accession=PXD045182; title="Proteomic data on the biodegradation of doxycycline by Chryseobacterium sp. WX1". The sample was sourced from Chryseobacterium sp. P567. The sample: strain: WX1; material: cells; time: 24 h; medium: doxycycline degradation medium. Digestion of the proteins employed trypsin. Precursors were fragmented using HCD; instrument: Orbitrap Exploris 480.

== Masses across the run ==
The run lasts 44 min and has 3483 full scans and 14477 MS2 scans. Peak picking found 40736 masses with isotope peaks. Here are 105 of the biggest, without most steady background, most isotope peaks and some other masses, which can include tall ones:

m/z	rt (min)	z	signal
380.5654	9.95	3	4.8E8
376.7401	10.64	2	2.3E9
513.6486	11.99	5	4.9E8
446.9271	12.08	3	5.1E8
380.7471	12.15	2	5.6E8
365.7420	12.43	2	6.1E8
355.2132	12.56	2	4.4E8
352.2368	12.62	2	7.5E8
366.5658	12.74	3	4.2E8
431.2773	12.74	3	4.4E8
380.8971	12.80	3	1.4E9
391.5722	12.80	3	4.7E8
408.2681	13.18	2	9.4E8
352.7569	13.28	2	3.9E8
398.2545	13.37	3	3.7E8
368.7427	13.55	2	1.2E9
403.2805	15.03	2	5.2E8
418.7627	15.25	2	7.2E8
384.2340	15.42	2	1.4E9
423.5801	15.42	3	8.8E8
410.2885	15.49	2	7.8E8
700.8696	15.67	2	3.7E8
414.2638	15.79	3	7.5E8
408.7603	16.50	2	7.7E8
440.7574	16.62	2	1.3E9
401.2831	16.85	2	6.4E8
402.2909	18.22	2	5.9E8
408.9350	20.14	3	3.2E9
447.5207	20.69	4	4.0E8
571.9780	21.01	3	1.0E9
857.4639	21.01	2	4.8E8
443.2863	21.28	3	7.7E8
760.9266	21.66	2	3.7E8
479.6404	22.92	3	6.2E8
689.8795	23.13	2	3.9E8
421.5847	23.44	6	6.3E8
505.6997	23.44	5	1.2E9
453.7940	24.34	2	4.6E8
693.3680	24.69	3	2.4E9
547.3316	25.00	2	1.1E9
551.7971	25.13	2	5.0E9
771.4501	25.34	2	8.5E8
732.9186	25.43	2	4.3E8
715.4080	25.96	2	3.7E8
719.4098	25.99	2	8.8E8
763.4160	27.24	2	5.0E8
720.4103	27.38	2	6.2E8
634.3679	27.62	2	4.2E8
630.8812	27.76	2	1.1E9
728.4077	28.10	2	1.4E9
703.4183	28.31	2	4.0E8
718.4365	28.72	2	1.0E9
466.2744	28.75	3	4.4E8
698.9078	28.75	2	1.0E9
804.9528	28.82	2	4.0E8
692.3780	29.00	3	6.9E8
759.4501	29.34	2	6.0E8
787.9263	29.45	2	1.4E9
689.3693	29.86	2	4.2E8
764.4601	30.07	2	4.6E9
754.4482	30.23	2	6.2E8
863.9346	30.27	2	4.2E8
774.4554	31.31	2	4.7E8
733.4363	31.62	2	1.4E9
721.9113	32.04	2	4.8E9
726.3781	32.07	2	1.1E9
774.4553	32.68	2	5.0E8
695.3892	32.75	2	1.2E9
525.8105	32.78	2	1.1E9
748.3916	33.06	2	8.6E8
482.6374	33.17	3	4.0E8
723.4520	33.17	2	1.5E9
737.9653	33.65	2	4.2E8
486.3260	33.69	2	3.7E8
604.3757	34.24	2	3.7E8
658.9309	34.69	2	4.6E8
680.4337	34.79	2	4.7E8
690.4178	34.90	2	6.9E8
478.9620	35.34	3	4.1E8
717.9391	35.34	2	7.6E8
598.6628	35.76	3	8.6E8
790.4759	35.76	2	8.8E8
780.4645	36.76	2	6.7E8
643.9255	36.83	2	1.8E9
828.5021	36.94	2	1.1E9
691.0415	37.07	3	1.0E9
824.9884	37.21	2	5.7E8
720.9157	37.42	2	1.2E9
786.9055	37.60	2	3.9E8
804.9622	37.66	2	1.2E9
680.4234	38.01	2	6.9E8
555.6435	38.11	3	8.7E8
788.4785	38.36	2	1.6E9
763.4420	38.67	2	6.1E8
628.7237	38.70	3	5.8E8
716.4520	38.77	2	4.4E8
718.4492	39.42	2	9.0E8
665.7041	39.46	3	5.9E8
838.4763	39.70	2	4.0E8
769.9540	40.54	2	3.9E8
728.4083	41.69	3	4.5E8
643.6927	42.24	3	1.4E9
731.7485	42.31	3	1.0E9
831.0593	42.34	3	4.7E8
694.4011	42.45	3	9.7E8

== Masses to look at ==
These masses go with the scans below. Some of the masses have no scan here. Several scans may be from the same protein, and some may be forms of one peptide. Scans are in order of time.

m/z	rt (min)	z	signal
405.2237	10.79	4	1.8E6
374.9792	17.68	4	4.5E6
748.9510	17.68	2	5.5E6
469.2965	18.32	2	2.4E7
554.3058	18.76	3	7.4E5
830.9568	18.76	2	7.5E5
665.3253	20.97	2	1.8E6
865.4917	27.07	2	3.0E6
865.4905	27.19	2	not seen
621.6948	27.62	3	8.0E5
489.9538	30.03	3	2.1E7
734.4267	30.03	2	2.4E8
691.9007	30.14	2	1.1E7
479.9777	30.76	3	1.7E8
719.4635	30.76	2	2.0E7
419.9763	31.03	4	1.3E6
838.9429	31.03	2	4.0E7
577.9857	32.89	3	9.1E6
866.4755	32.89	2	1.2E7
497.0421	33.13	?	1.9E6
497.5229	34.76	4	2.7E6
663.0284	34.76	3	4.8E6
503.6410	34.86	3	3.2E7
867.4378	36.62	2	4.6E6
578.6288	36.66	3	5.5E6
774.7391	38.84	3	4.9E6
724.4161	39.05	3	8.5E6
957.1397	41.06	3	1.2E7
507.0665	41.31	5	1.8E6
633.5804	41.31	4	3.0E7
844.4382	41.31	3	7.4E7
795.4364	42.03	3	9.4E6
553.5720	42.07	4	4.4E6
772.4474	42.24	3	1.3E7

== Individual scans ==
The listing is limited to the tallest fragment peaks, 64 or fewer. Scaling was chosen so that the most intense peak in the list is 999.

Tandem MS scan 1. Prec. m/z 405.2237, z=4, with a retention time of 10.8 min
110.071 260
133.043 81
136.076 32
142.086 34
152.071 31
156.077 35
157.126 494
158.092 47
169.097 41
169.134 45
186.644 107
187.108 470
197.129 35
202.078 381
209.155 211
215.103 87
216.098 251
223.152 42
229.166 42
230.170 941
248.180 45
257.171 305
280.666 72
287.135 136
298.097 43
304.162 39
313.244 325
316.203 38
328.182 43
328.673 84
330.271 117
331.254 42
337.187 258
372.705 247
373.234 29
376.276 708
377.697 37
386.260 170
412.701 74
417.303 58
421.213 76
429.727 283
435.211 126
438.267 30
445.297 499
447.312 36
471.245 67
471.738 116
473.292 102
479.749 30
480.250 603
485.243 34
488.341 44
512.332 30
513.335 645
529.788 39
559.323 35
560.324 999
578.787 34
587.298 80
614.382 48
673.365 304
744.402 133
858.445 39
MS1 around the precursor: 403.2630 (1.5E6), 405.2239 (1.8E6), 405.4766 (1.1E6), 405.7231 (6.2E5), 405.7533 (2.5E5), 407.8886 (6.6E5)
Labelled peaks:
110.071,H immonium
133.043,C(cam) immonium
187.108,internal-DV-CO
215.103,internal-DV
216.098,internal-TN
223.152,b2^2
230.170,cleaved tag
257.171,y2^2
280.666,b3^2
287.135,internal-TNA
298.097,internal-C[Carbamidomethyl]H
328.673,y3-NH3^2
337.187,y3^2
372.705,y4^2
376.276,y1
417.303,a2
421.213,y5-NH3^2
429.727,y5^2
445.297,b2
471.245,y6-H2O^2
471.738,y6-NH3^2
473.292,internal-K[TMT6plex]D
480.250,y6^2
513.335,y2
529.788,y7^2
560.324,b3
578.787,y8-NH3^2
587.298,y8^2
673.365,y3
744.402,y4
858.445,y5
Peptide call: SK[TMT6plex]DVTNAC[Carbamidomethyl]HK[TMT6plex] (confidence 99%)
Source protein: Fumarate hydratase class I (EU348_13525, A0A411DP99, Chryseobacterium indologenes)

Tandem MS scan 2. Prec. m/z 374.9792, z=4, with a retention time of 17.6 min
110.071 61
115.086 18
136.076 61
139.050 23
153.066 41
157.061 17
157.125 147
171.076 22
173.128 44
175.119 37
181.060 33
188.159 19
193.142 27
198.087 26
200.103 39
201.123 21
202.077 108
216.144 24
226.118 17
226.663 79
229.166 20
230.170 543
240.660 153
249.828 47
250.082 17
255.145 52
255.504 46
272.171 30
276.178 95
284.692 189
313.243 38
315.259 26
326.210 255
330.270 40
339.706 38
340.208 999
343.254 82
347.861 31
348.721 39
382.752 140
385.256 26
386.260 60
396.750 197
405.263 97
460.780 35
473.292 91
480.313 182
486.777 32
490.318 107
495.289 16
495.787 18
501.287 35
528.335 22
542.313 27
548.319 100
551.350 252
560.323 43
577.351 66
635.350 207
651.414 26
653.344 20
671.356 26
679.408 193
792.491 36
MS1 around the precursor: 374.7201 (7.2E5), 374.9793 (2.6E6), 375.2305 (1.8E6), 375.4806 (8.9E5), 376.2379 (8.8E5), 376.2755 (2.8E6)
Labelled peaks:
110.071,H immonium
200.103,internal-AQ
230.170,cleaved tag
240.660,b2^2
276.178,b3^2
315.259,a1
340.208,b4^2
343.254,b1
396.750,b5^2
460.780,b6^2
473.292,y2-NH3
480.313,b2
490.318,y2
495.289,b7-H2O^2
495.787,b7-NH3^2
551.350,b3
560.323,y3-NH3
577.351,y3
651.414,a4
679.408,b4
792.491,b5
Peptide call: [TMT6plex]-IHAQIQSNK[TMT6plex] (confidence 99%)
Source protein: Membrane protein insertase YidC (yidC, A0A411DKB3, Chryseobacterium indologenes)

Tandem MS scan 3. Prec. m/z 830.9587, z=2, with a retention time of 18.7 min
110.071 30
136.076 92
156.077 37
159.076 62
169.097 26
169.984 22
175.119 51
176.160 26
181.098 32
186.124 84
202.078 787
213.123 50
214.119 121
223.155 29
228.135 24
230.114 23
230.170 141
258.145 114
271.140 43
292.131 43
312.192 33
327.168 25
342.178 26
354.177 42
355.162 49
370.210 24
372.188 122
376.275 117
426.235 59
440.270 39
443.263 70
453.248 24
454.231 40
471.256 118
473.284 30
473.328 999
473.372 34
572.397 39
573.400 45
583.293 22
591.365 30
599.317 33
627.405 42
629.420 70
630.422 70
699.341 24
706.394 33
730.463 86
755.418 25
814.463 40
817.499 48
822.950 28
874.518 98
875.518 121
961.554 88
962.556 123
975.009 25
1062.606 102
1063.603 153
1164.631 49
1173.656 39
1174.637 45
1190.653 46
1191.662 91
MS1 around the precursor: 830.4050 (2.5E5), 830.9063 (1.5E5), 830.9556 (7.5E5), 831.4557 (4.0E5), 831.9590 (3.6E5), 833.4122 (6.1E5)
Labelled peaks:
159.076,b2
186.124,internal-VN-CO
214.119,internal-VN
228.135,internal-VQ
230.114,internal-QT
230.170,cleaved tag
258.145,b3
271.140,internal-GVN
342.178,internal-NVQ
354.177,b4-H2O
355.162,b4-NH3
370.210,internal-GVNV
372.188,b4
376.275,y1
443.263,a5
453.248,b5-H2O
454.231,b5-NH3
471.256,b5
473.328,y2
572.397,y3
599.317,b6
629.420,y4
730.463,y5
817.499,y6
874.518,y7
961.554,y8
1062.606,y9
1190.653,y10
Peptide call: TGVNVQTSGSTGVPK[TMT6plex] (confidence 99%)
Source protein: Long-chain fatty acid--CoA ligase (EU348_06350, A0A411DKD8, Chryseobacterium indologenes)

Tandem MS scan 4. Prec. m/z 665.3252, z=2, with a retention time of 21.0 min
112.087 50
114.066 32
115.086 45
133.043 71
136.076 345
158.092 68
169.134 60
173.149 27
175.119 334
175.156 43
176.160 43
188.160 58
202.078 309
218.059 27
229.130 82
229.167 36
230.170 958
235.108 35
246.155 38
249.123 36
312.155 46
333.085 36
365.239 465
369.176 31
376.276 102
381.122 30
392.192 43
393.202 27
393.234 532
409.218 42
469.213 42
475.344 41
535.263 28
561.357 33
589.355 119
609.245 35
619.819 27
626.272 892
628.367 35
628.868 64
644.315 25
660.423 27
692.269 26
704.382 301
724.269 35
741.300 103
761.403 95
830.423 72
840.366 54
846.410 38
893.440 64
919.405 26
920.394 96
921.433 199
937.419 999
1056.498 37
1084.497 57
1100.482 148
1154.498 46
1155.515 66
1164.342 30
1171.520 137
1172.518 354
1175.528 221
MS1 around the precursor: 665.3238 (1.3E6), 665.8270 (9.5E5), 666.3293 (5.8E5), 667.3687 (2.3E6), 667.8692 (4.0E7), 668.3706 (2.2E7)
Labelled peaks:
112.087,R-NH3 immonium
133.043,C(cam) immonium
136.076,Y immonium
158.092,y1-NH3
175.119,y1
218.059,internal-GC[Carbamidomethyl]
229.130,y2-NH3
230.170,cleaved tag
235.108,internal-YA
246.155,y2
312.155,internal-PVD
333.085,internal-DGC[Carbamidomethyl]
365.239,a1
369.176,internal-PVDG
381.122,internal-GC[Carbamidomethyl]Y
392.192,y3-NH3
393.234,b1
409.218,y3
469.213,y8^2
561.357,a3
589.355,b3
609.245,y5-NH3
626.272,y5
692.269,internal-PVDGC[Carbamidomethyl]Y
704.382,b4
724.269,y6-NH3
741.300,y6
761.403,b5
840.366,y7
893.440,a6
919.405,y8-H2O
920.394,y8-NH3
921.433,b6
937.419,y8
1056.498,a7
1084.497,b7
Peptide call: [TMT6plex]-YPVDGC[Carbamidomethyl]YAR (confidence 99%)
Source protein: Protein glutaminase domain-containing protein (EG352_22395, A0AAD0Z3H5, Chryseobacterium indologenes)

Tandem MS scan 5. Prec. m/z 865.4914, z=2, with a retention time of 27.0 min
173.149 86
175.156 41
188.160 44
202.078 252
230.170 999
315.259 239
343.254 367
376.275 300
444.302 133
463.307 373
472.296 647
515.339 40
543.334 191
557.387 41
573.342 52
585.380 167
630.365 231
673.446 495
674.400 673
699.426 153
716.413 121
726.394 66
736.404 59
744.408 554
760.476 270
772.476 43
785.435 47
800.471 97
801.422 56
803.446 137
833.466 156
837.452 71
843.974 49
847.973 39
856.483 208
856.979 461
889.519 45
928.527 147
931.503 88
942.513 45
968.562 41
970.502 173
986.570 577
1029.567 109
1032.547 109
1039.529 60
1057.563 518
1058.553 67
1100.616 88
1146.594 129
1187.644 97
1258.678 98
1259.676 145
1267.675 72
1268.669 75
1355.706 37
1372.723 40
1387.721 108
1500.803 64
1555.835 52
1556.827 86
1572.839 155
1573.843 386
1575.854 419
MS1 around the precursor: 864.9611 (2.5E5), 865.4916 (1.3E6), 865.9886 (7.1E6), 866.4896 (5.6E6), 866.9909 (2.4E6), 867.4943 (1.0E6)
Labelled peaks:
230.170,cleaved tag
315.259,a1
343.254,b1
376.275,y1
444.302,a2
463.307,y2
472.296,b2
515.339,a3
543.334,b3
630.365,b4
673.446,y4
716.413,a5
726.394,b5-H2O
744.408,b5
760.476,y5
856.483,precursor-H2O^2
856.979,precursor-NH3^2
889.519,y6
942.513,a7
968.562,y7-H2O
970.502,b7
986.570,y7
1039.529,b8-H2O
1100.616,y8
1187.644,y9
1258.678,y10
1259.676,y10 iso1
1267.675,b10
1268.669,b10 iso1
1387.721,y11
Peptide call: [TMT6plex]-LEASNPESPISK[TMT6plex] (confidence 99%)
Source protein: Methylmalonyl-CoA epimerase (mce, A0A1Z3W842, Chryseobacterium indologenes)

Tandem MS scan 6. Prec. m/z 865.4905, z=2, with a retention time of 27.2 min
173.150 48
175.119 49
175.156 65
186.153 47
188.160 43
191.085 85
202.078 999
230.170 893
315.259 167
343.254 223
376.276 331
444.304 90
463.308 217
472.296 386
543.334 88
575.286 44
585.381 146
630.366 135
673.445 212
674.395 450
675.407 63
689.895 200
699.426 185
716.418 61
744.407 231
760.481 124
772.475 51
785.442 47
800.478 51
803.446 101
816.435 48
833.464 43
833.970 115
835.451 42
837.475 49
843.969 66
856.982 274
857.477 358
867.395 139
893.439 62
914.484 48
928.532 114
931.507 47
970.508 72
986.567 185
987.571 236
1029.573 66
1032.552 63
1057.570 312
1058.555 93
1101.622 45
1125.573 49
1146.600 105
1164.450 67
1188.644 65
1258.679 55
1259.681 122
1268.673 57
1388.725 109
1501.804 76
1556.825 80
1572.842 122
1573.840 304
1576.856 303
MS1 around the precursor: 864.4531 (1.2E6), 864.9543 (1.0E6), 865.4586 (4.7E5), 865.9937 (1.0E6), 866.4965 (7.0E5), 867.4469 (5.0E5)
The same precursor as scan 5 and at about the same time. The peaks in common include scan 5's b5, b7, y1, y2, y4, y5, y7 and y10.
Labelled peaks:
230.170,cleaved tag
315.259,a1
343.254,b1
376.276,y1
444.304,a2
463.308,y2
472.296,b2
543.334,b3
630.366,b4
673.445,y4
716.418,a5
744.407,b5
760.481,y5
856.982,precursor-NH3^2
857.477,precursor-NH3^2 iso1
970.508,b7
986.567,y7
1258.679,y10
Peptide call: [TMT6plex]-LEASNPESPISK[TMT6plex] (confidence 99%)
Source protein: Methylmalonyl-CoA epimerase (mce, A0A1Z3W842, Chryseobacterium indologenes)

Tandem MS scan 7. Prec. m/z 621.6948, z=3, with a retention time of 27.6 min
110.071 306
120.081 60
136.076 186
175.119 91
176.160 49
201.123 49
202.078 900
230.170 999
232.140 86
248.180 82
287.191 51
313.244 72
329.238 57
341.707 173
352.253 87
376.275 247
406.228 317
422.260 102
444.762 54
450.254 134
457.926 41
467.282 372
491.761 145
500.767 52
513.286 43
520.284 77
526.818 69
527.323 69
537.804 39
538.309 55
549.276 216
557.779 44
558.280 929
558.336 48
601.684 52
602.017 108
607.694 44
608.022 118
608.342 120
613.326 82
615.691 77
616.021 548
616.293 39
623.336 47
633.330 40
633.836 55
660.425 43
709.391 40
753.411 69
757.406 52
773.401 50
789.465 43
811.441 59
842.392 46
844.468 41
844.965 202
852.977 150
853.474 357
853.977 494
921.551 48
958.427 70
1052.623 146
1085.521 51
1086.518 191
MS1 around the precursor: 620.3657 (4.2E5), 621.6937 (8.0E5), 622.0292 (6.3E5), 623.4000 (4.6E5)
Labelled peaks:
230.170,cleaved tag
329.238,b1
376.275,y1
406.228,y5^2
520.284,y7^2
526.818,b7^2
527.323,b7^2 iso1
615.691,precursor-H2O^3
616.021,precursor-NH3^3
633.330,y9^2
633.836,y9^2 iso1
660.425,y4
811.441,y5
1052.623,b7
Peptide call: [TMT6plex]-VIRPEIDEVNAK[TMT6plex] with a sodium ion in place of a proton (+21.982 Da); the site is not settled (confidence 35%)
Source protein: Membrane protein insertase YidC (yidC, A0A411DKB3, Chryseobacterium indologenes), if the peptide is right

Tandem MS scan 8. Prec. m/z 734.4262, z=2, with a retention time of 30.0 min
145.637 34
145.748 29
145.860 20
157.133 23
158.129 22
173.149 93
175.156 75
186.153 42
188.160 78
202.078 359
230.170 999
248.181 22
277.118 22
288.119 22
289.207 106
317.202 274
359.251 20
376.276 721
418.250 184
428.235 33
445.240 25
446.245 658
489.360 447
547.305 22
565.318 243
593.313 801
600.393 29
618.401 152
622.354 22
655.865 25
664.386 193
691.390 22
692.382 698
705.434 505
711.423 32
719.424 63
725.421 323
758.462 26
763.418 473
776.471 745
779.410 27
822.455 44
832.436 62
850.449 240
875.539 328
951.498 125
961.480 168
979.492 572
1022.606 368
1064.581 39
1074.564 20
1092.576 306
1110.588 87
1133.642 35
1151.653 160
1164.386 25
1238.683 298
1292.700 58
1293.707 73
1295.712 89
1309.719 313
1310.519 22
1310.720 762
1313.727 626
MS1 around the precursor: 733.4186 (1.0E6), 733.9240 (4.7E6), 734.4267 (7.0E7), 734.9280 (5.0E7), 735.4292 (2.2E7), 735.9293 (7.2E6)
Labelled peaks:
230.170,cleaved tag
277.118,internal-EF
288.119,internal-ASE
289.207,a1
317.202,b1
359.251,y1-NH3
376.276,y1
418.250,a2
428.235,b2-H2O
446.245,b2
489.360,y2
565.318,a3
593.313,b3
600.393,y3-H2O
618.401,y3
664.386,a4
692.382,b4
705.434,y4
725.421,precursor-H2O^2
758.462,y5-H2O
763.418,b5
776.471,y5
822.455,a6
832.436,b6-H2O
850.449,b6
875.539,y6
951.498,a7
961.480,b7-H2O
979.492,b7
1022.606,y7
1064.581,a8
1074.564,b8-H2O
1092.576,b8
1133.642,y8-H2O
1151.653,y8
Peptide call: [TMT6plex]-SEFVASEIK[TMT6plex] (confidence 99%)
Source protein: Enoyl-CoA hydratase/isomerase family protein (EU348_20125, A0A411DSQ5, Chryseobacterium indologenes)

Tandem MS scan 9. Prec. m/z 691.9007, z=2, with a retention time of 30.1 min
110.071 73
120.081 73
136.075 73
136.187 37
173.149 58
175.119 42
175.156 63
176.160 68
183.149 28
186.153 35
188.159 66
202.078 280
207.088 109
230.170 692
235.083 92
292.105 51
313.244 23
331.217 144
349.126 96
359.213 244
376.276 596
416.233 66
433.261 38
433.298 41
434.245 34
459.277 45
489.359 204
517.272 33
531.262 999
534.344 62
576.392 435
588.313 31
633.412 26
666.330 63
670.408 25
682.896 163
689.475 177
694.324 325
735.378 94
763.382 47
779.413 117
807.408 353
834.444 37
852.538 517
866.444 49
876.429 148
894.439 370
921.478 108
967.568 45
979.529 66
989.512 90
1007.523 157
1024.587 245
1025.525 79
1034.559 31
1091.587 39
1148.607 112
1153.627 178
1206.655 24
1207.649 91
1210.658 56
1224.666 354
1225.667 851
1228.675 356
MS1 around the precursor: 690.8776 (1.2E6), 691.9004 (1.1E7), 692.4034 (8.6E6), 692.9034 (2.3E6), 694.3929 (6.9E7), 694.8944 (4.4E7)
Labelled peaks:
136.075,Y immonium
230.170,cleaved tag
331.217,a1
359.213,b1
376.276,y1
416.233,b2
489.359,y2
531.262,b3
576.392,y3
666.330,a4
682.896,precursor-H2O^2
689.475,y4
694.324,b4
779.413,a5
807.408,b5
852.538,y5
866.444,a6
876.429,b6-H2O
894.439,b6
967.568,y6
979.529,a7
989.512,b7-H2O
1007.523,b7
1024.587,y7
Peptide call: [TMT6plex]-EGDYLSIK[TMT6plex] (confidence 99%)
Source protein: Uncharacterized protein (EU348_15205, A0A411DQ22, Chryseobacterium indologenes)

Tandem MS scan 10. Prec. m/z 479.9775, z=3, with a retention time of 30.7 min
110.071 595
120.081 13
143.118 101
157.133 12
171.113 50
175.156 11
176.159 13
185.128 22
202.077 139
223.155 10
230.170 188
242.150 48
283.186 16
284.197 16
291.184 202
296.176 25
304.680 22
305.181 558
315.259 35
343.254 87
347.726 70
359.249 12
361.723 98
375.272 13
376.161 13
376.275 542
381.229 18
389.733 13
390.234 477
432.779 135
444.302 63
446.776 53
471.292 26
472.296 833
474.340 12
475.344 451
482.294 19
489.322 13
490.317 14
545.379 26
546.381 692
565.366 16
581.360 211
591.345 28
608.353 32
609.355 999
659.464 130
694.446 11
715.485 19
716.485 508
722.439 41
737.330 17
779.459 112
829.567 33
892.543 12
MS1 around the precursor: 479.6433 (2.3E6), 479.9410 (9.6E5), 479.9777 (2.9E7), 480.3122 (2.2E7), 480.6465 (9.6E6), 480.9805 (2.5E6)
Labelled peaks:
110.071,H immonium
143.118,internal-IG-CO
157.133,internal-IA-CO
171.113,internal-IG
185.128,internal-IA
230.170,cleaved tag
242.150,internal-GIA
284.197,internal-IGI
296.176,b3-H2O^2
305.181,b3^2
315.259,a1
343.254,b1
359.249,y1-NH3
361.723,b4^2
376.275,y1
381.229,b5-H2O^2
390.234,b5^2
444.302,a2
446.776,b6^2
472.296,b2
475.344,y2
482.294,b7^2
546.381,y3
581.360,a3
591.345,b3-H2O
609.355,b3
659.464,y4
694.446,a4
716.485,y5
722.439,b4
779.459,b5
829.567,y6
892.543,b6
Peptide call: [TMT6plex]-LEHIGIAVK[TMT6plex] (confidence 99%)
Source protein: Methylmalonyl-CoA epimerase (mce, A0A1Z3W842, Chryseobacterium indologenes)

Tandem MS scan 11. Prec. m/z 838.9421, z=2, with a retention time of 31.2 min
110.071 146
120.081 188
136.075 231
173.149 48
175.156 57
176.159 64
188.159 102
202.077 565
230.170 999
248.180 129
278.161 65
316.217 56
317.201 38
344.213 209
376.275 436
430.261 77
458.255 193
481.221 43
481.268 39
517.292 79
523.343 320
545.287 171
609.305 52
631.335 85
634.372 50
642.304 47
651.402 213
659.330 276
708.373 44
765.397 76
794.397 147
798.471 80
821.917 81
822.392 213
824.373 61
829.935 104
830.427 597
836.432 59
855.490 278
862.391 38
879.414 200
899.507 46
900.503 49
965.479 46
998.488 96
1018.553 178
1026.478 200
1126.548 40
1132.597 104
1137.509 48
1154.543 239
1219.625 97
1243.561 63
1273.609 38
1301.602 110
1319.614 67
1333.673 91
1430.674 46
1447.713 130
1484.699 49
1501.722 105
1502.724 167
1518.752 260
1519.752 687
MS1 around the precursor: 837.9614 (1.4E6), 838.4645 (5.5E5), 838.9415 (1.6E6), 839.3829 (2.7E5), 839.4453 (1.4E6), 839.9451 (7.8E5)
Labelled peaks:
120.081,F immonium
136.075,Y immonium
230.170,cleaved tag
316.217,a1
344.213,b1
376.275,y1
430.261,a2
458.255,b2
517.292,a3
523.343,y2
545.287,b3
631.335,a4
634.372,y3-NH3
642.304,b4-NH3
651.402,y3
659.330,b4
794.397,a5
798.471,y4
822.392,b5
829.935,precursor-H2O^2
830.427,precursor-NH3^2
855.490,y5
862.391,b6-NH3
879.414,b6
998.488,a7
1018.553,y6
1026.478,b7
1126.548,a8
1132.597,y7
1137.509,b8-NH3
1154.543,b8
1219.625,y8
1273.609,a9
1301.602,b9
1333.673,y9
Peptide call: [TMT6plex]-NNSNYGFQFK[TMT6plex] (confidence 99%)
Source protein: Membrane protein insertase YidC (yidC, A0A411DKB3, Chryseobacterium indologenes)

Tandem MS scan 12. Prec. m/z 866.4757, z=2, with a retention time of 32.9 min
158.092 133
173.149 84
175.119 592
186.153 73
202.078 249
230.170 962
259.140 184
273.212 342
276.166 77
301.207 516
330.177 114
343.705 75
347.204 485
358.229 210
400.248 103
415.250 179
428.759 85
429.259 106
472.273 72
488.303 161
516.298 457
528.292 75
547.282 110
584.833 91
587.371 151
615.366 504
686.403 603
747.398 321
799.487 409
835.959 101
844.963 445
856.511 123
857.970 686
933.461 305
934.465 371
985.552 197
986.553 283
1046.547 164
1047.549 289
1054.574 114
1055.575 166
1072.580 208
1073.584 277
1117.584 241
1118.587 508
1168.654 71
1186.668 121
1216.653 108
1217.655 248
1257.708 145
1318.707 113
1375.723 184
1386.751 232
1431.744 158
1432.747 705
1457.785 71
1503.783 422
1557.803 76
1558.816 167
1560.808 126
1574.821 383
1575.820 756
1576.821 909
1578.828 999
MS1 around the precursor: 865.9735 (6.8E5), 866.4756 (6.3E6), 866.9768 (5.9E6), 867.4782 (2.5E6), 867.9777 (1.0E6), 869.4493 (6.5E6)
Labelled peaks:
158.092,y1-NH3
175.119,y1
230.170,cleaved tag
259.140,y2-NH3
273.212,a1
276.166,y2
301.207,b1
330.177,y3-NH3
347.204,y3
358.229,b2
415.250,b3
488.303,a4
516.298,b4
547.282,y5
587.371,a5
615.366,b5
686.403,b6
747.398,y7
799.487,b7
856.511,b8
933.461,y9
985.552,b9
1046.547,y10
1054.574,b10-H2O
1072.580,b10
1073.584,b10 iso1
1117.584,y11
1216.653,y12
1431.744,y15
Peptide call: [TMT6plex]-AGGTVALGESIAEATR (confidence 99%)
Source protein: Phosphoglycerate kinase (pgk, A0A411DS32, Chryseobacterium indologenes)

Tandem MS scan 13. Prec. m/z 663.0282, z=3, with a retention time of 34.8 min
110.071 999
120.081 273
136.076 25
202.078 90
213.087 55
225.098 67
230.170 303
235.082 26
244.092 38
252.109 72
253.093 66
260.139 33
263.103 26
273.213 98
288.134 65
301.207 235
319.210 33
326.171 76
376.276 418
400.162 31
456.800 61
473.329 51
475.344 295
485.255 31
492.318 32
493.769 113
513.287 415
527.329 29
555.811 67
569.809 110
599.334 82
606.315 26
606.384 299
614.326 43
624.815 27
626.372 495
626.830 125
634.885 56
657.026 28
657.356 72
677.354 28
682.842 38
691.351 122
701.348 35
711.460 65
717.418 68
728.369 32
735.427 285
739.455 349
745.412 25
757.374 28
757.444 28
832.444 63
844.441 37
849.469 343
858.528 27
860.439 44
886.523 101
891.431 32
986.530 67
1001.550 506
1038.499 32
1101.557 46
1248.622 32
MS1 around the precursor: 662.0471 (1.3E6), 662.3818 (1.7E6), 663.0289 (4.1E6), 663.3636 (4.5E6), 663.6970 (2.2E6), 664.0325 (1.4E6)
Labelled peaks:
110.071,H immonium
120.081,F immonium
213.087,internal-PD
225.098,internal-DH-CO
230.170,cleaved tag
244.092,internal-NE
252.109,internal-HN
253.093,internal-DH
263.103,internal-FD
273.213,a1
301.207,b1
326.171,internal-PDL
376.276,y1
400.162,internal-FDH
475.344,y2
485.255,y6-NH3^2
493.769,y6^2
513.287,b3
569.809,b8^2
606.384,y3
624.815,y8^2
626.372,b4
626.830,b9^2
657.026,precursor-H2O^3
657.356,precursor-NH3^3
682.842,b10-NH3^2
691.351,b10^2
701.348,internal-PDLIFD
711.460,a5
717.418,y4-H2O
735.427,y4
739.455,b5
832.444,y5-NH3
849.469,y5
858.528,a6
886.523,b6
986.530,y6
1001.550,b7
1101.557,y7
1248.622,y8
Peptide call: [TMT6plex]-APDLIFDHNEMVK[TMT6plex] (confidence 99%)
Source protein: NUDIX domain-containing protein (EU348_20830, A0A411DSX5, Chryseobacterium indologenes)

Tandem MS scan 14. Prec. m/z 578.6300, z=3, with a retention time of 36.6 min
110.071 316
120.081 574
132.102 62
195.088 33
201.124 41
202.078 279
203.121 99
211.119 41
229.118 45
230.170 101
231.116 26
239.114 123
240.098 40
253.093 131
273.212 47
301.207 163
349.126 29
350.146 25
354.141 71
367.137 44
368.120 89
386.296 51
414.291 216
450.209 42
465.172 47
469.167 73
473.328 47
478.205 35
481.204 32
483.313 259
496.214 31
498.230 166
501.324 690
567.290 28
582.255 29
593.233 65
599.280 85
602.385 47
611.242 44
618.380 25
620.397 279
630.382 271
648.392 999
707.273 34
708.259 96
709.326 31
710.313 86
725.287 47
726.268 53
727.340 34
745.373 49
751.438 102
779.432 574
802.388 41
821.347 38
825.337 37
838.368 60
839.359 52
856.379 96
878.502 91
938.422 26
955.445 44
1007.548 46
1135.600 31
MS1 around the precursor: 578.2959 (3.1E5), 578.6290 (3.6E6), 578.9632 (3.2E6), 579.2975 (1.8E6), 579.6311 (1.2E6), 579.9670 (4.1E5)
Labelled peaks:
110.071,H immonium
120.081,F immonium
132.102,y1
201.124,internal-IS
203.121,internal-MV-CO
211.119,internal-TH-CO
229.118,y2-NH3
230.170,cleaved tag
231.116,internal-MV
239.114,internal-TH
253.093,internal-HD
273.212,a1
301.207,b1
354.141,internal-THD
367.137,internal-HDN
386.296,a2
414.291,b2
473.328,a3
481.204,y4-NH3
483.313,b3-H2O
496.214,internal-Q[Deamidated]QTH
498.230,y4
501.324,b3
582.255,y5-NH3
599.280,y5
620.397,a4
630.382,b4-H2O
648.392,b4
709.326,y6-H2O
710.313,y6-NH3
727.340,y6
751.438,a5
779.432,b5
838.368,y7-H2O
839.359,y7-NH3
856.379,y7
878.502,b6
938.422,y8-NH3
955.445,y8
1007.548,b7
1135.600,b8
Peptide call: [TMT6plex]-AISFMVQ[Deamidated]QTHDNL (confidence 99%)
Source protein: TetR/AcrR family transcriptional regulator (EU348_01020, A0A411DHK0, Chryseobacterium indologenes)

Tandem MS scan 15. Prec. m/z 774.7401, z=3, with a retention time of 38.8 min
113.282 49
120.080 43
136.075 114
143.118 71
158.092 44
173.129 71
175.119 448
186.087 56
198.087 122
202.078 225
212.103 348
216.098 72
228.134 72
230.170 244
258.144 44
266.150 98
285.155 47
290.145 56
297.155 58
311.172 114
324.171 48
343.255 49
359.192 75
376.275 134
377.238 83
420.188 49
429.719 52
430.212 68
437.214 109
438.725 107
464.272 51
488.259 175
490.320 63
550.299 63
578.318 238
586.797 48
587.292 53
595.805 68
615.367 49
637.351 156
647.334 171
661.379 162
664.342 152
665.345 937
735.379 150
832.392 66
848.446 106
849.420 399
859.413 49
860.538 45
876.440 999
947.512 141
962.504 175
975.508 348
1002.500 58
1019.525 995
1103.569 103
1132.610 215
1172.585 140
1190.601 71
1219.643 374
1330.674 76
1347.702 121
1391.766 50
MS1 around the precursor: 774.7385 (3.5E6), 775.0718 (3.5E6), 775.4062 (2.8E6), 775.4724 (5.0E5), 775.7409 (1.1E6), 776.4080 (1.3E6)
Labelled peaks:
120.080,F immonium
158.092,y1-NH3
175.119,y1
186.087,internal-NA
198.087,internal-QS-H2O
212.103,internal-PN
216.098,internal-QS
228.134,internal-VQ
230.170,cleaved tag
258.144,internal-SIG
285.155,internal-GIN
290.145,y2
311.172,internal-PNV
377.238,b1
420.188,y3-NH3
437.214,y3
464.272,b2
550.299,y4
578.318,b3
637.351,a4
647.334,b4-H2O
664.342,y5
665.345,b4
735.379,y6
832.392,y7-NH3
848.446,a6
849.420,y7
859.413,b6-NH3
876.440,b6
947.512,a7
962.504,y8
975.508,b7
1002.500,y9-NH3
1019.525,y9
1103.569,b8
1132.610,y10
1172.585,b9-H2O
1190.601,b9
1219.643,y11
1330.674,y12-NH3
1347.702,y12
Peptide call: [TMT6plex]-FSNSPNVQSIGINANIFDR (confidence 99%)
Source protein: Type IX secretion system membrane protein PorP/SprF (EU348_14020, A0A411DPK8, Chryseobacterium indologenes)

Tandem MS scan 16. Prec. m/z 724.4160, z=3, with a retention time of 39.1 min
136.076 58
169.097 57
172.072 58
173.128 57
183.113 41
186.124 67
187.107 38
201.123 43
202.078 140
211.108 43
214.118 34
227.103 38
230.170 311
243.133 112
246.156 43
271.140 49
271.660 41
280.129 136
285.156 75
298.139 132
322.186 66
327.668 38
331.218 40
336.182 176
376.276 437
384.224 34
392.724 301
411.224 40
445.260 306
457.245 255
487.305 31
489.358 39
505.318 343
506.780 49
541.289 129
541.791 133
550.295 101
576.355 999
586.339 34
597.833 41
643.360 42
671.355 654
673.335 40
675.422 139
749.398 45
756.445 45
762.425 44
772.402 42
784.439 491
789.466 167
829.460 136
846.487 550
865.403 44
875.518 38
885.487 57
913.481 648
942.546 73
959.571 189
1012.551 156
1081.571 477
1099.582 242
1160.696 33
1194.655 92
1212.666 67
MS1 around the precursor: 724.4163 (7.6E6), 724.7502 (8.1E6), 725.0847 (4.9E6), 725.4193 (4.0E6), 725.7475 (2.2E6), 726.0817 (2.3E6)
Labelled peaks:
169.097,internal-VS-H2O
172.072,internal-GN
173.128,internal-SI-CO
183.113,internal-SI-H2O
186.124,internal-NV-CO
187.107,internal-VS
201.123,internal-SI
214.118,internal-NV
227.103,internal-PE
230.170,cleaved tag
243.133,internal-EL
271.140,internal-GNV
285.156,internal-IGN
331.218,b1
376.276,y1
384.224,internal-IGNV
445.260,b2
487.305,y2-H2O
505.318,y2
576.355,y3
643.360,a4
671.355,b4
675.422,y4
756.445,a5
784.439,b5
789.466,y5
829.460,y6-NH3
846.487,y6
885.487,a6
913.481,b6
942.546,y7-NH3
959.571,y7
1012.551,b7
1081.571,b8-H2O
1099.582,b8
1194.655,b9-H2O
1212.666,b9
Peptide call: [TMT6plex]-TNPELEVSIIGNVAEK[TMT6plex] (confidence 99%)
Source protein: Glycosyltransferase (EU348_01745, A0A411DHW8, Chryseobacterium indologenes)

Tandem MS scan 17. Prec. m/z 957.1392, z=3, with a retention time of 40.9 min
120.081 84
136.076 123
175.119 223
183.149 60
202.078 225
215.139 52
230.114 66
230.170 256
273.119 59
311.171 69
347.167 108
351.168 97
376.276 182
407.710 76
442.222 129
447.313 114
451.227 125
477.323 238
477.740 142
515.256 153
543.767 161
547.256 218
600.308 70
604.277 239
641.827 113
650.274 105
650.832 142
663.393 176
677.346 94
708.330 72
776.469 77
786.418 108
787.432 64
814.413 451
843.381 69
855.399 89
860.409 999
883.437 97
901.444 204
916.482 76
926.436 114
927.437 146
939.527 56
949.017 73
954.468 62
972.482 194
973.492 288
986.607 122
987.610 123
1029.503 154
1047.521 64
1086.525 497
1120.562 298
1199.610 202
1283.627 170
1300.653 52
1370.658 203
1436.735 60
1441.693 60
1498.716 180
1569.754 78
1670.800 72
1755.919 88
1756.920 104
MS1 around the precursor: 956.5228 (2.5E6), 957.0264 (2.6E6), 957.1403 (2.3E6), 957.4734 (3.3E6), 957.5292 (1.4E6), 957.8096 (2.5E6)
Labelled peaks:
120.081,F immonium
136.076,Y immonium
175.119,y1
215.139,internal-IT
230.114,internal-TAG
230.170,cleaved tag
273.119,y2-NH3
347.167,y3
547.256,b3
604.277,b4
650.274,y6
786.418,a6
814.413,b6
843.381,y8-NH3
860.409,y8
883.437,b7-H2O
901.444,b7
954.468,b8-H2O
972.482,b8
973.492,y9
1029.503,b9
1086.525,b10
1120.562,y10
1199.610,b11
1283.627,y11
1300.653,b12
1370.658,y12
1441.693,y13
1498.716,y14
1569.754,y15
1670.800,y16
Peptide call: [TMT6plex]-DSN[Deamidated]GPISAGGITAGASYFIPLSSEGDR (confidence 95%)
Source protein: Type IX secretion system membrane protein PorP/SprF (EU348_14020, A0A411DPK8, Chryseobacterium indologenes)

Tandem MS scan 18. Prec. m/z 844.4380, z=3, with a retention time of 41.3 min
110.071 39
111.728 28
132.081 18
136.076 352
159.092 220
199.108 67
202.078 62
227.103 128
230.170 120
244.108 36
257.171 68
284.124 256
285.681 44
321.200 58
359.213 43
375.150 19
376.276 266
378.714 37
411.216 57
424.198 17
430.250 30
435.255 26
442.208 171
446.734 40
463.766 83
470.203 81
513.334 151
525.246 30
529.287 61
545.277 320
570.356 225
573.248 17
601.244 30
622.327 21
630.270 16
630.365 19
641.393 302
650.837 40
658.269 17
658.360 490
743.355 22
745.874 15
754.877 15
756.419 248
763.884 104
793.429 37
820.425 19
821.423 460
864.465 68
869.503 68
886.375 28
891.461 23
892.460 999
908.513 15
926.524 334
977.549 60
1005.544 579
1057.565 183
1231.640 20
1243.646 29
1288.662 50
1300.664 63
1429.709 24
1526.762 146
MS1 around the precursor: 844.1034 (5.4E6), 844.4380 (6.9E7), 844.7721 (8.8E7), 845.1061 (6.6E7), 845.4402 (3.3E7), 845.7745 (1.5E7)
Labelled peaks:
110.071,H immonium
136.076,Y immonium
159.092,W immonium
199.108,internal-PE-CO
227.103,internal-PE
230.170,cleaved tag
244.108,internal-GW
257.171,y2^2
284.124,internal-PEG
285.681,y3^2
321.200,y4^2
359.213,b1
375.150,internal-GWM
376.276,y1
378.714,y5^2
430.250,b2
435.255,y6^2
463.766,y7^2
470.203,internal-PEGW
513.334,y2
529.287,y8^2
545.277,b3
570.356,y3
601.244,internal-PEGWM
622.327,y9^2
630.365,a4
641.393,y4
650.837,y10^2
658.269,internal-PEGWMG
658.360,b4
754.877,y12-H2O^2
756.419,y5
763.884,y12^2
793.429,a5
820.425,y13^2
821.423,b5
864.465,a6
869.503,y6
892.460,b6
908.513,y7-H2O
926.524,y7
977.549,a7
1005.544,b7
1057.565,y8
1231.640,b9
1243.646,y9
1288.662,b10
1300.664,y10
1429.709,y11
1526.762,y12
Peptide call: [TMT6plex]-EADIYAIPEGWMGLDAGHK[TMT6plex] (confidence 99%)
Source protein: Phosphoglycerate kinase (pgk, A0A411DS32, Chryseobacterium indologenes)

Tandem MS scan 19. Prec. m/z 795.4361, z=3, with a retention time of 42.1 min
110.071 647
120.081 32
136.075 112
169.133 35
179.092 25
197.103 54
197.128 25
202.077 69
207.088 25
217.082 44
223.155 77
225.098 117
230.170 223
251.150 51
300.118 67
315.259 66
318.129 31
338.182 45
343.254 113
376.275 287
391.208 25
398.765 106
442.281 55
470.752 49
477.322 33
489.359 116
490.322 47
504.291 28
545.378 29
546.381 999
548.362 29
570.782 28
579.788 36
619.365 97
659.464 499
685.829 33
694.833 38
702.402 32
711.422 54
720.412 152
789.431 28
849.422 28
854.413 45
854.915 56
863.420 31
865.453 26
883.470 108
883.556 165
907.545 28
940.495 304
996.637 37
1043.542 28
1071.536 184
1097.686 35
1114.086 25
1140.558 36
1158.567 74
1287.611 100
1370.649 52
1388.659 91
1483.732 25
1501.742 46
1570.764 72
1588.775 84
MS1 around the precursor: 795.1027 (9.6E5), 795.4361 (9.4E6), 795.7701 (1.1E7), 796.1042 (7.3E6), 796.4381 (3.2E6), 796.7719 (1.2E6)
Labelled peaks:
110.071,H immonium
120.081,F immonium
136.075,Y immonium
197.103,internal-SH-CO
207.088,internal-SH-H2O
217.082,internal-SE
223.155,internal-HI-CO
225.098,internal-SH
230.170,cleaved tag
251.150,internal-HI
300.118,internal-SET-H2O
315.259,a1
318.129,internal-SET
338.182,internal-LSH
343.254,b1
376.275,y1
398.765,y5^2
442.281,y6^2
489.359,y2
490.322,b2
546.381,y3
619.365,b3
659.464,y4
702.402,b4-H2O
720.412,b4
789.431,precursor-H2O^3
854.413,b13-H2O^2
854.915,b13-H2O^2 iso1
863.420,b13^2
883.470,b5
883.556,y6
940.495,b6
996.637,y7
1043.542,a7
1071.536,b7
1097.686,y8
1140.558,b8-H2O
1158.567,b8
1287.611,b9
1370.649,b10-H2O
1388.659,b10
1483.732,b11-H2O
1501.742,b11
1570.764,b12-H2O
1588.775,b12
Peptide call: [TMT6plex]-IFETYGMSETLSHIGLK[TMT6plex] (confidence 99%)
Source protein: Long-chain fatty acid--CoA ligase (EU348_06350, A0A411DKD8, Chryseobacterium indologenes)

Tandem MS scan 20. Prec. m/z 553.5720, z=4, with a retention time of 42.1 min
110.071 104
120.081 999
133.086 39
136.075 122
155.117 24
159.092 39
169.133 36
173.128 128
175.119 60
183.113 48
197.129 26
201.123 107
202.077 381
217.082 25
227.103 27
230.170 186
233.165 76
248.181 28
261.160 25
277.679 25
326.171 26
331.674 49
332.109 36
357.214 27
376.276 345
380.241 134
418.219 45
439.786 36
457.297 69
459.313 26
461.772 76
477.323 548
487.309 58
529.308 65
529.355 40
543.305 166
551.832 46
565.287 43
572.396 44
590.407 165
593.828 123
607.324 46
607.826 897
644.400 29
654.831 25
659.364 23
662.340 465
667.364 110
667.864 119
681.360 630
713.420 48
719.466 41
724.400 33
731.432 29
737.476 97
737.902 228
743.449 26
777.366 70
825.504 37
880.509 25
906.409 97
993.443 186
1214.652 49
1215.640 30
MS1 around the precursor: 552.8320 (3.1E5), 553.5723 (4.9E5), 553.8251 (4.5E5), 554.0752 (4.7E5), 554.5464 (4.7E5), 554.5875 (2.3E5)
Labelled peaks:
120.081,F immonium
136.075,Y immonium
230.170,cleaved tag
233.165,internal-FL-CO
261.160,internal-FL
376.276,y1
380.241,b3^2
459.313,y2-H2O
461.772,b4^2
477.323,y2
543.305,b5^2
572.396,y3-H2O
590.407,y3
607.826,b6^2
681.360,b7^2
719.466,y4-H2O
737.476,y4
737.902,b8^2
1214.652,b6
Peptide call: [TMT6plex]-K[TMT6plex]GDYYEFLFLTK[TMT6plex] (confidence 99%)
Source protein: Fumarate hydratase class I (EU348_13525, A0A411DP99, Chryseobacterium indologenes)

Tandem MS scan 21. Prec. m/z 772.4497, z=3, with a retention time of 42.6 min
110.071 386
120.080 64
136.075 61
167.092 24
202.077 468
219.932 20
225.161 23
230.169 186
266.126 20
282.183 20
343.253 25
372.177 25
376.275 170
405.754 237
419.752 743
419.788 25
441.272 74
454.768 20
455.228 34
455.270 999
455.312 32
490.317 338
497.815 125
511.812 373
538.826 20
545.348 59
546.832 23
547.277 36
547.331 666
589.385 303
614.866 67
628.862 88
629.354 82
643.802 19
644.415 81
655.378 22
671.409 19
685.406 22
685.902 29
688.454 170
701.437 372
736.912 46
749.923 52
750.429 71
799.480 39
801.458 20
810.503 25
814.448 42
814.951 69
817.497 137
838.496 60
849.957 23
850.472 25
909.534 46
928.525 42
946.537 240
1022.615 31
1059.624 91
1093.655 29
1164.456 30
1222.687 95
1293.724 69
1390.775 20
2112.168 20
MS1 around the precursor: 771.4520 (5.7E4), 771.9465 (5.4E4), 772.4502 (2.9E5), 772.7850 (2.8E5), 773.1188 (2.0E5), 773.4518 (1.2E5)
Labelled peaks:
110.071,H immonium
136.075,Y immonium
230.169,cleaved tag
266.126,internal-GHA
343.253,b1
372.177,internal-IEE
376.275,y1
419.752,b6^2
455.270,b7^2
490.317,y2
511.812,b8^2
545.348,b3
547.331,b9^2
589.385,y3
628.862,b10^2
644.415,b4
685.406,b11^2
685.902,b11^2 iso1
688.454,y4
701.437,b5
749.923,b12^2
750.429,b12^2 iso1
799.480,y5-H2O
810.503,a6
814.448,b13^2
814.951,b13^2 iso1
817.497,y5
838.496,b6
909.534,b7
928.525,y6-H2O
946.537,y6
1022.615,b8
1059.624,y7
1093.655,b9
1222.687,y8
1293.724,y9
Peptide call: [TMT6plex]-ITTVGHAIAYIEEVVNK[TMT6plex] (confidence 99%)
Source protein: Acyl carrier protein (acpP, A0A0N0IUJ0, Chryseobacterium indologenes)

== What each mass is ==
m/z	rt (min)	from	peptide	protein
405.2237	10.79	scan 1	SK[TMT6plex]DVTNAC[Carbamidomethyl]HK[TMT6plex]	Fumarate hydratase class I (A0A411DP99)
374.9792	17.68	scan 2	[TMT6plex]-IHAQIQSNK[TMT6plex]	yidC
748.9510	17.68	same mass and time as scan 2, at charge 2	[TMT6plex]-IHAQIQSNK[TMT6plex]	yidC
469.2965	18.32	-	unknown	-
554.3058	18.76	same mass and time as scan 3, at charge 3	TGVNVQTSGSTGVPK[TMT6plex]	Long-chain fatty acid--CoA ligase (A0A411DKD8)
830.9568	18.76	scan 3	TGVNVQTSGSTGVPK[TMT6plex]	Long-chain fatty acid--CoA ligase (A0A411DKD8)
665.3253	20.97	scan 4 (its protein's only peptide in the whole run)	[TMT6plex]-YPVDGC[Carbamidomethyl]YAR	Protein glutaminase domain-containing protein (A0AAD0Z3H5) (rests on one peptide)
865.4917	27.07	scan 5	[TMT6plex]-LEASNPESPISK[TMT6plex]	mce
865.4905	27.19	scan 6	[TMT6plex]-LEASNPESPISK[TMT6plex]	mce
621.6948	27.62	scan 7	[TMT6plex]-VIRPEIDEVNAK[TMT6plex], carrying a sodium ion in place of a proton (+21.982 Da) at an undetermined site (only a guess)	yidC, if the peptide is right
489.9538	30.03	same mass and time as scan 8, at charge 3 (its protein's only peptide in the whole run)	[TMT6plex]-SEFVASEIK[TMT6plex]	Enoyl-CoA hydratase/isomerase family protein (A0A411DSQ5) (rests on one peptide)
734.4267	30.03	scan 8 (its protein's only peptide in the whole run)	[TMT6plex]-SEFVASEIK[TMT6plex]	Enoyl-CoA hydratase/isomerase family protein (A0A411DSQ5) (rests on one peptide)
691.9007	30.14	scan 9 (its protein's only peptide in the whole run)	[TMT6plex]-EGDYLSIK[TMT6plex]	Uncharacterized protein (A0A411DQ22) (rests on one peptide)
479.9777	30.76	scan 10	[TMT6plex]-LEHIGIAVK[TMT6plex]	mce
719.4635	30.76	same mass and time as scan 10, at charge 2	[TMT6plex]-LEHIGIAVK[TMT6plex]	mce
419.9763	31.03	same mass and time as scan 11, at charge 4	[TMT6plex]-NNSNYGFQFK[TMT6plex]	yidC
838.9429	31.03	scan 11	[TMT6plex]-NNSNYGFQFK[TMT6plex]	yidC
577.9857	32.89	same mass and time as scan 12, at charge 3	[TMT6plex]-AGGTVALGESIAEATR	pgk
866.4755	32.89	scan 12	[TMT6plex]-AGGTVALGESIAEATR	pgk
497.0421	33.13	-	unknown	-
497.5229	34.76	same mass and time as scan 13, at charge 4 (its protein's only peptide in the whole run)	[TMT6plex]-APDLIFDHNEMVK[TMT6plex]	NUDIX domain-containing protein (A0A411DSX5) (rests on one peptide)
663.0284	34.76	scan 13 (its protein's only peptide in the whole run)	[TMT6plex]-APDLIFDHNEMVK[TMT6plex]	NUDIX domain-containing protein (A0A411DSX5) (rests on one peptide)
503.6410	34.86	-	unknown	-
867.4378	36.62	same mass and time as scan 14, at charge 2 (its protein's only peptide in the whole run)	[TMT6plex]-AISFMVQ[Deamidated]QTHDNL	TetR/AcrR family transcriptional regulator (A0A411DHK0) (rests on one peptide)
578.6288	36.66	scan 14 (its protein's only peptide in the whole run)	[TMT6plex]-AISFMVQ[Deamidated]QTHDNL	TetR/AcrR family transcriptional regulator (A0A411DHK0) (rests on one peptide)
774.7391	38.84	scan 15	[TMT6plex]-FSNSPNVQSIGINANIFDR	Type IX secretion system membrane protein PorP/SprF (A0A411DPK8)
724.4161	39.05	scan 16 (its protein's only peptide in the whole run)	[TMT6plex]-TNPELEVSIIGNVAEK[TMT6plex]	Glycosyltransferase (A0A411DHW8) (rests on one peptide)
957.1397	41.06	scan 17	[TMT6plex]-DSN[Deamidated]GPISAGGITAGASYFIPLSSEGDR	Type IX secretion system membrane protein PorP/SprF (A0A411DPK8)
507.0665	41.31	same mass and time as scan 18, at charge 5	[TMT6plex]-EADIYAIPEGWMGLDAGHK[TMT6plex]	pgk
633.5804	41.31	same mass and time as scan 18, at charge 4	[TMT6plex]-EADIYAIPEGWMGLDAGHK[TMT6plex]	pgk
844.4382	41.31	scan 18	[TMT6plex]-EADIYAIPEGWMGLDAGHK[TMT6plex]	pgk
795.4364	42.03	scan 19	[TMT6plex]-IFETYGMSETLSHIGLK[TMT6plex]	Long-chain fatty acid--CoA ligase (A0A411DKD8)
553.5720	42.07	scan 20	[TMT6plex]-K[TMT6plex]GDYYEFLFLTK[TMT6plex]	Fumarate hydratase class I (A0A411DP99)
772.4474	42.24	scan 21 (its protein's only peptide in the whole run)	[TMT6plex]-ITTVGHAIAYIEEVVNK[TMT6plex]	acpP (rests on one peptide)

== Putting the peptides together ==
- Scans 1 and 20: 2 peptides of Fumarate hydratase class I (EU348_13525, A0A411DP99, Chryseobacterium indologenes). These scans cover residues 171-182 and 462-471 of its 535 residues.
- Scans 2 and 11: 2 peptides of Membrane protein insertase YidC (yidC, A0A411DKB3, Chryseobacterium indologenes). These scans cover residues 119-128 and 556-564 of its 599 residues. Scan 7 may belong here too.
- Scans 3 and 19: 2 peptides of Long-chain fatty acid--CoA ligase (EU348_06350, A0A411DKD8, Chryseobacterium indologenes). These scans cover residues 35-49 and 168-184 of its 342 residues.
- Scans 5, 6 and 10: 2 peptides of Methylmalonyl-CoA epimerase (mce, A0A1Z3W842, Chryseobacterium indologenes). These scans cover residues 3-11 and 54-65 of its 132 residues.
- Scans 12 and 18: 2 peptides of Phosphoglycerate kinase (pgk, A0A411DS32, Chryseobacterium indologenes). These scans cover residues 281-299 and 329-344 of its 396 residues.
- Scans 15 and 17: 2 peptides of Type IX secretion system membrane protein PorP/SprF (EU348_14020, A0A411DPK8, Chryseobacterium indologenes). These scans cover residues 61-79 and 89-115 of its 316 residues.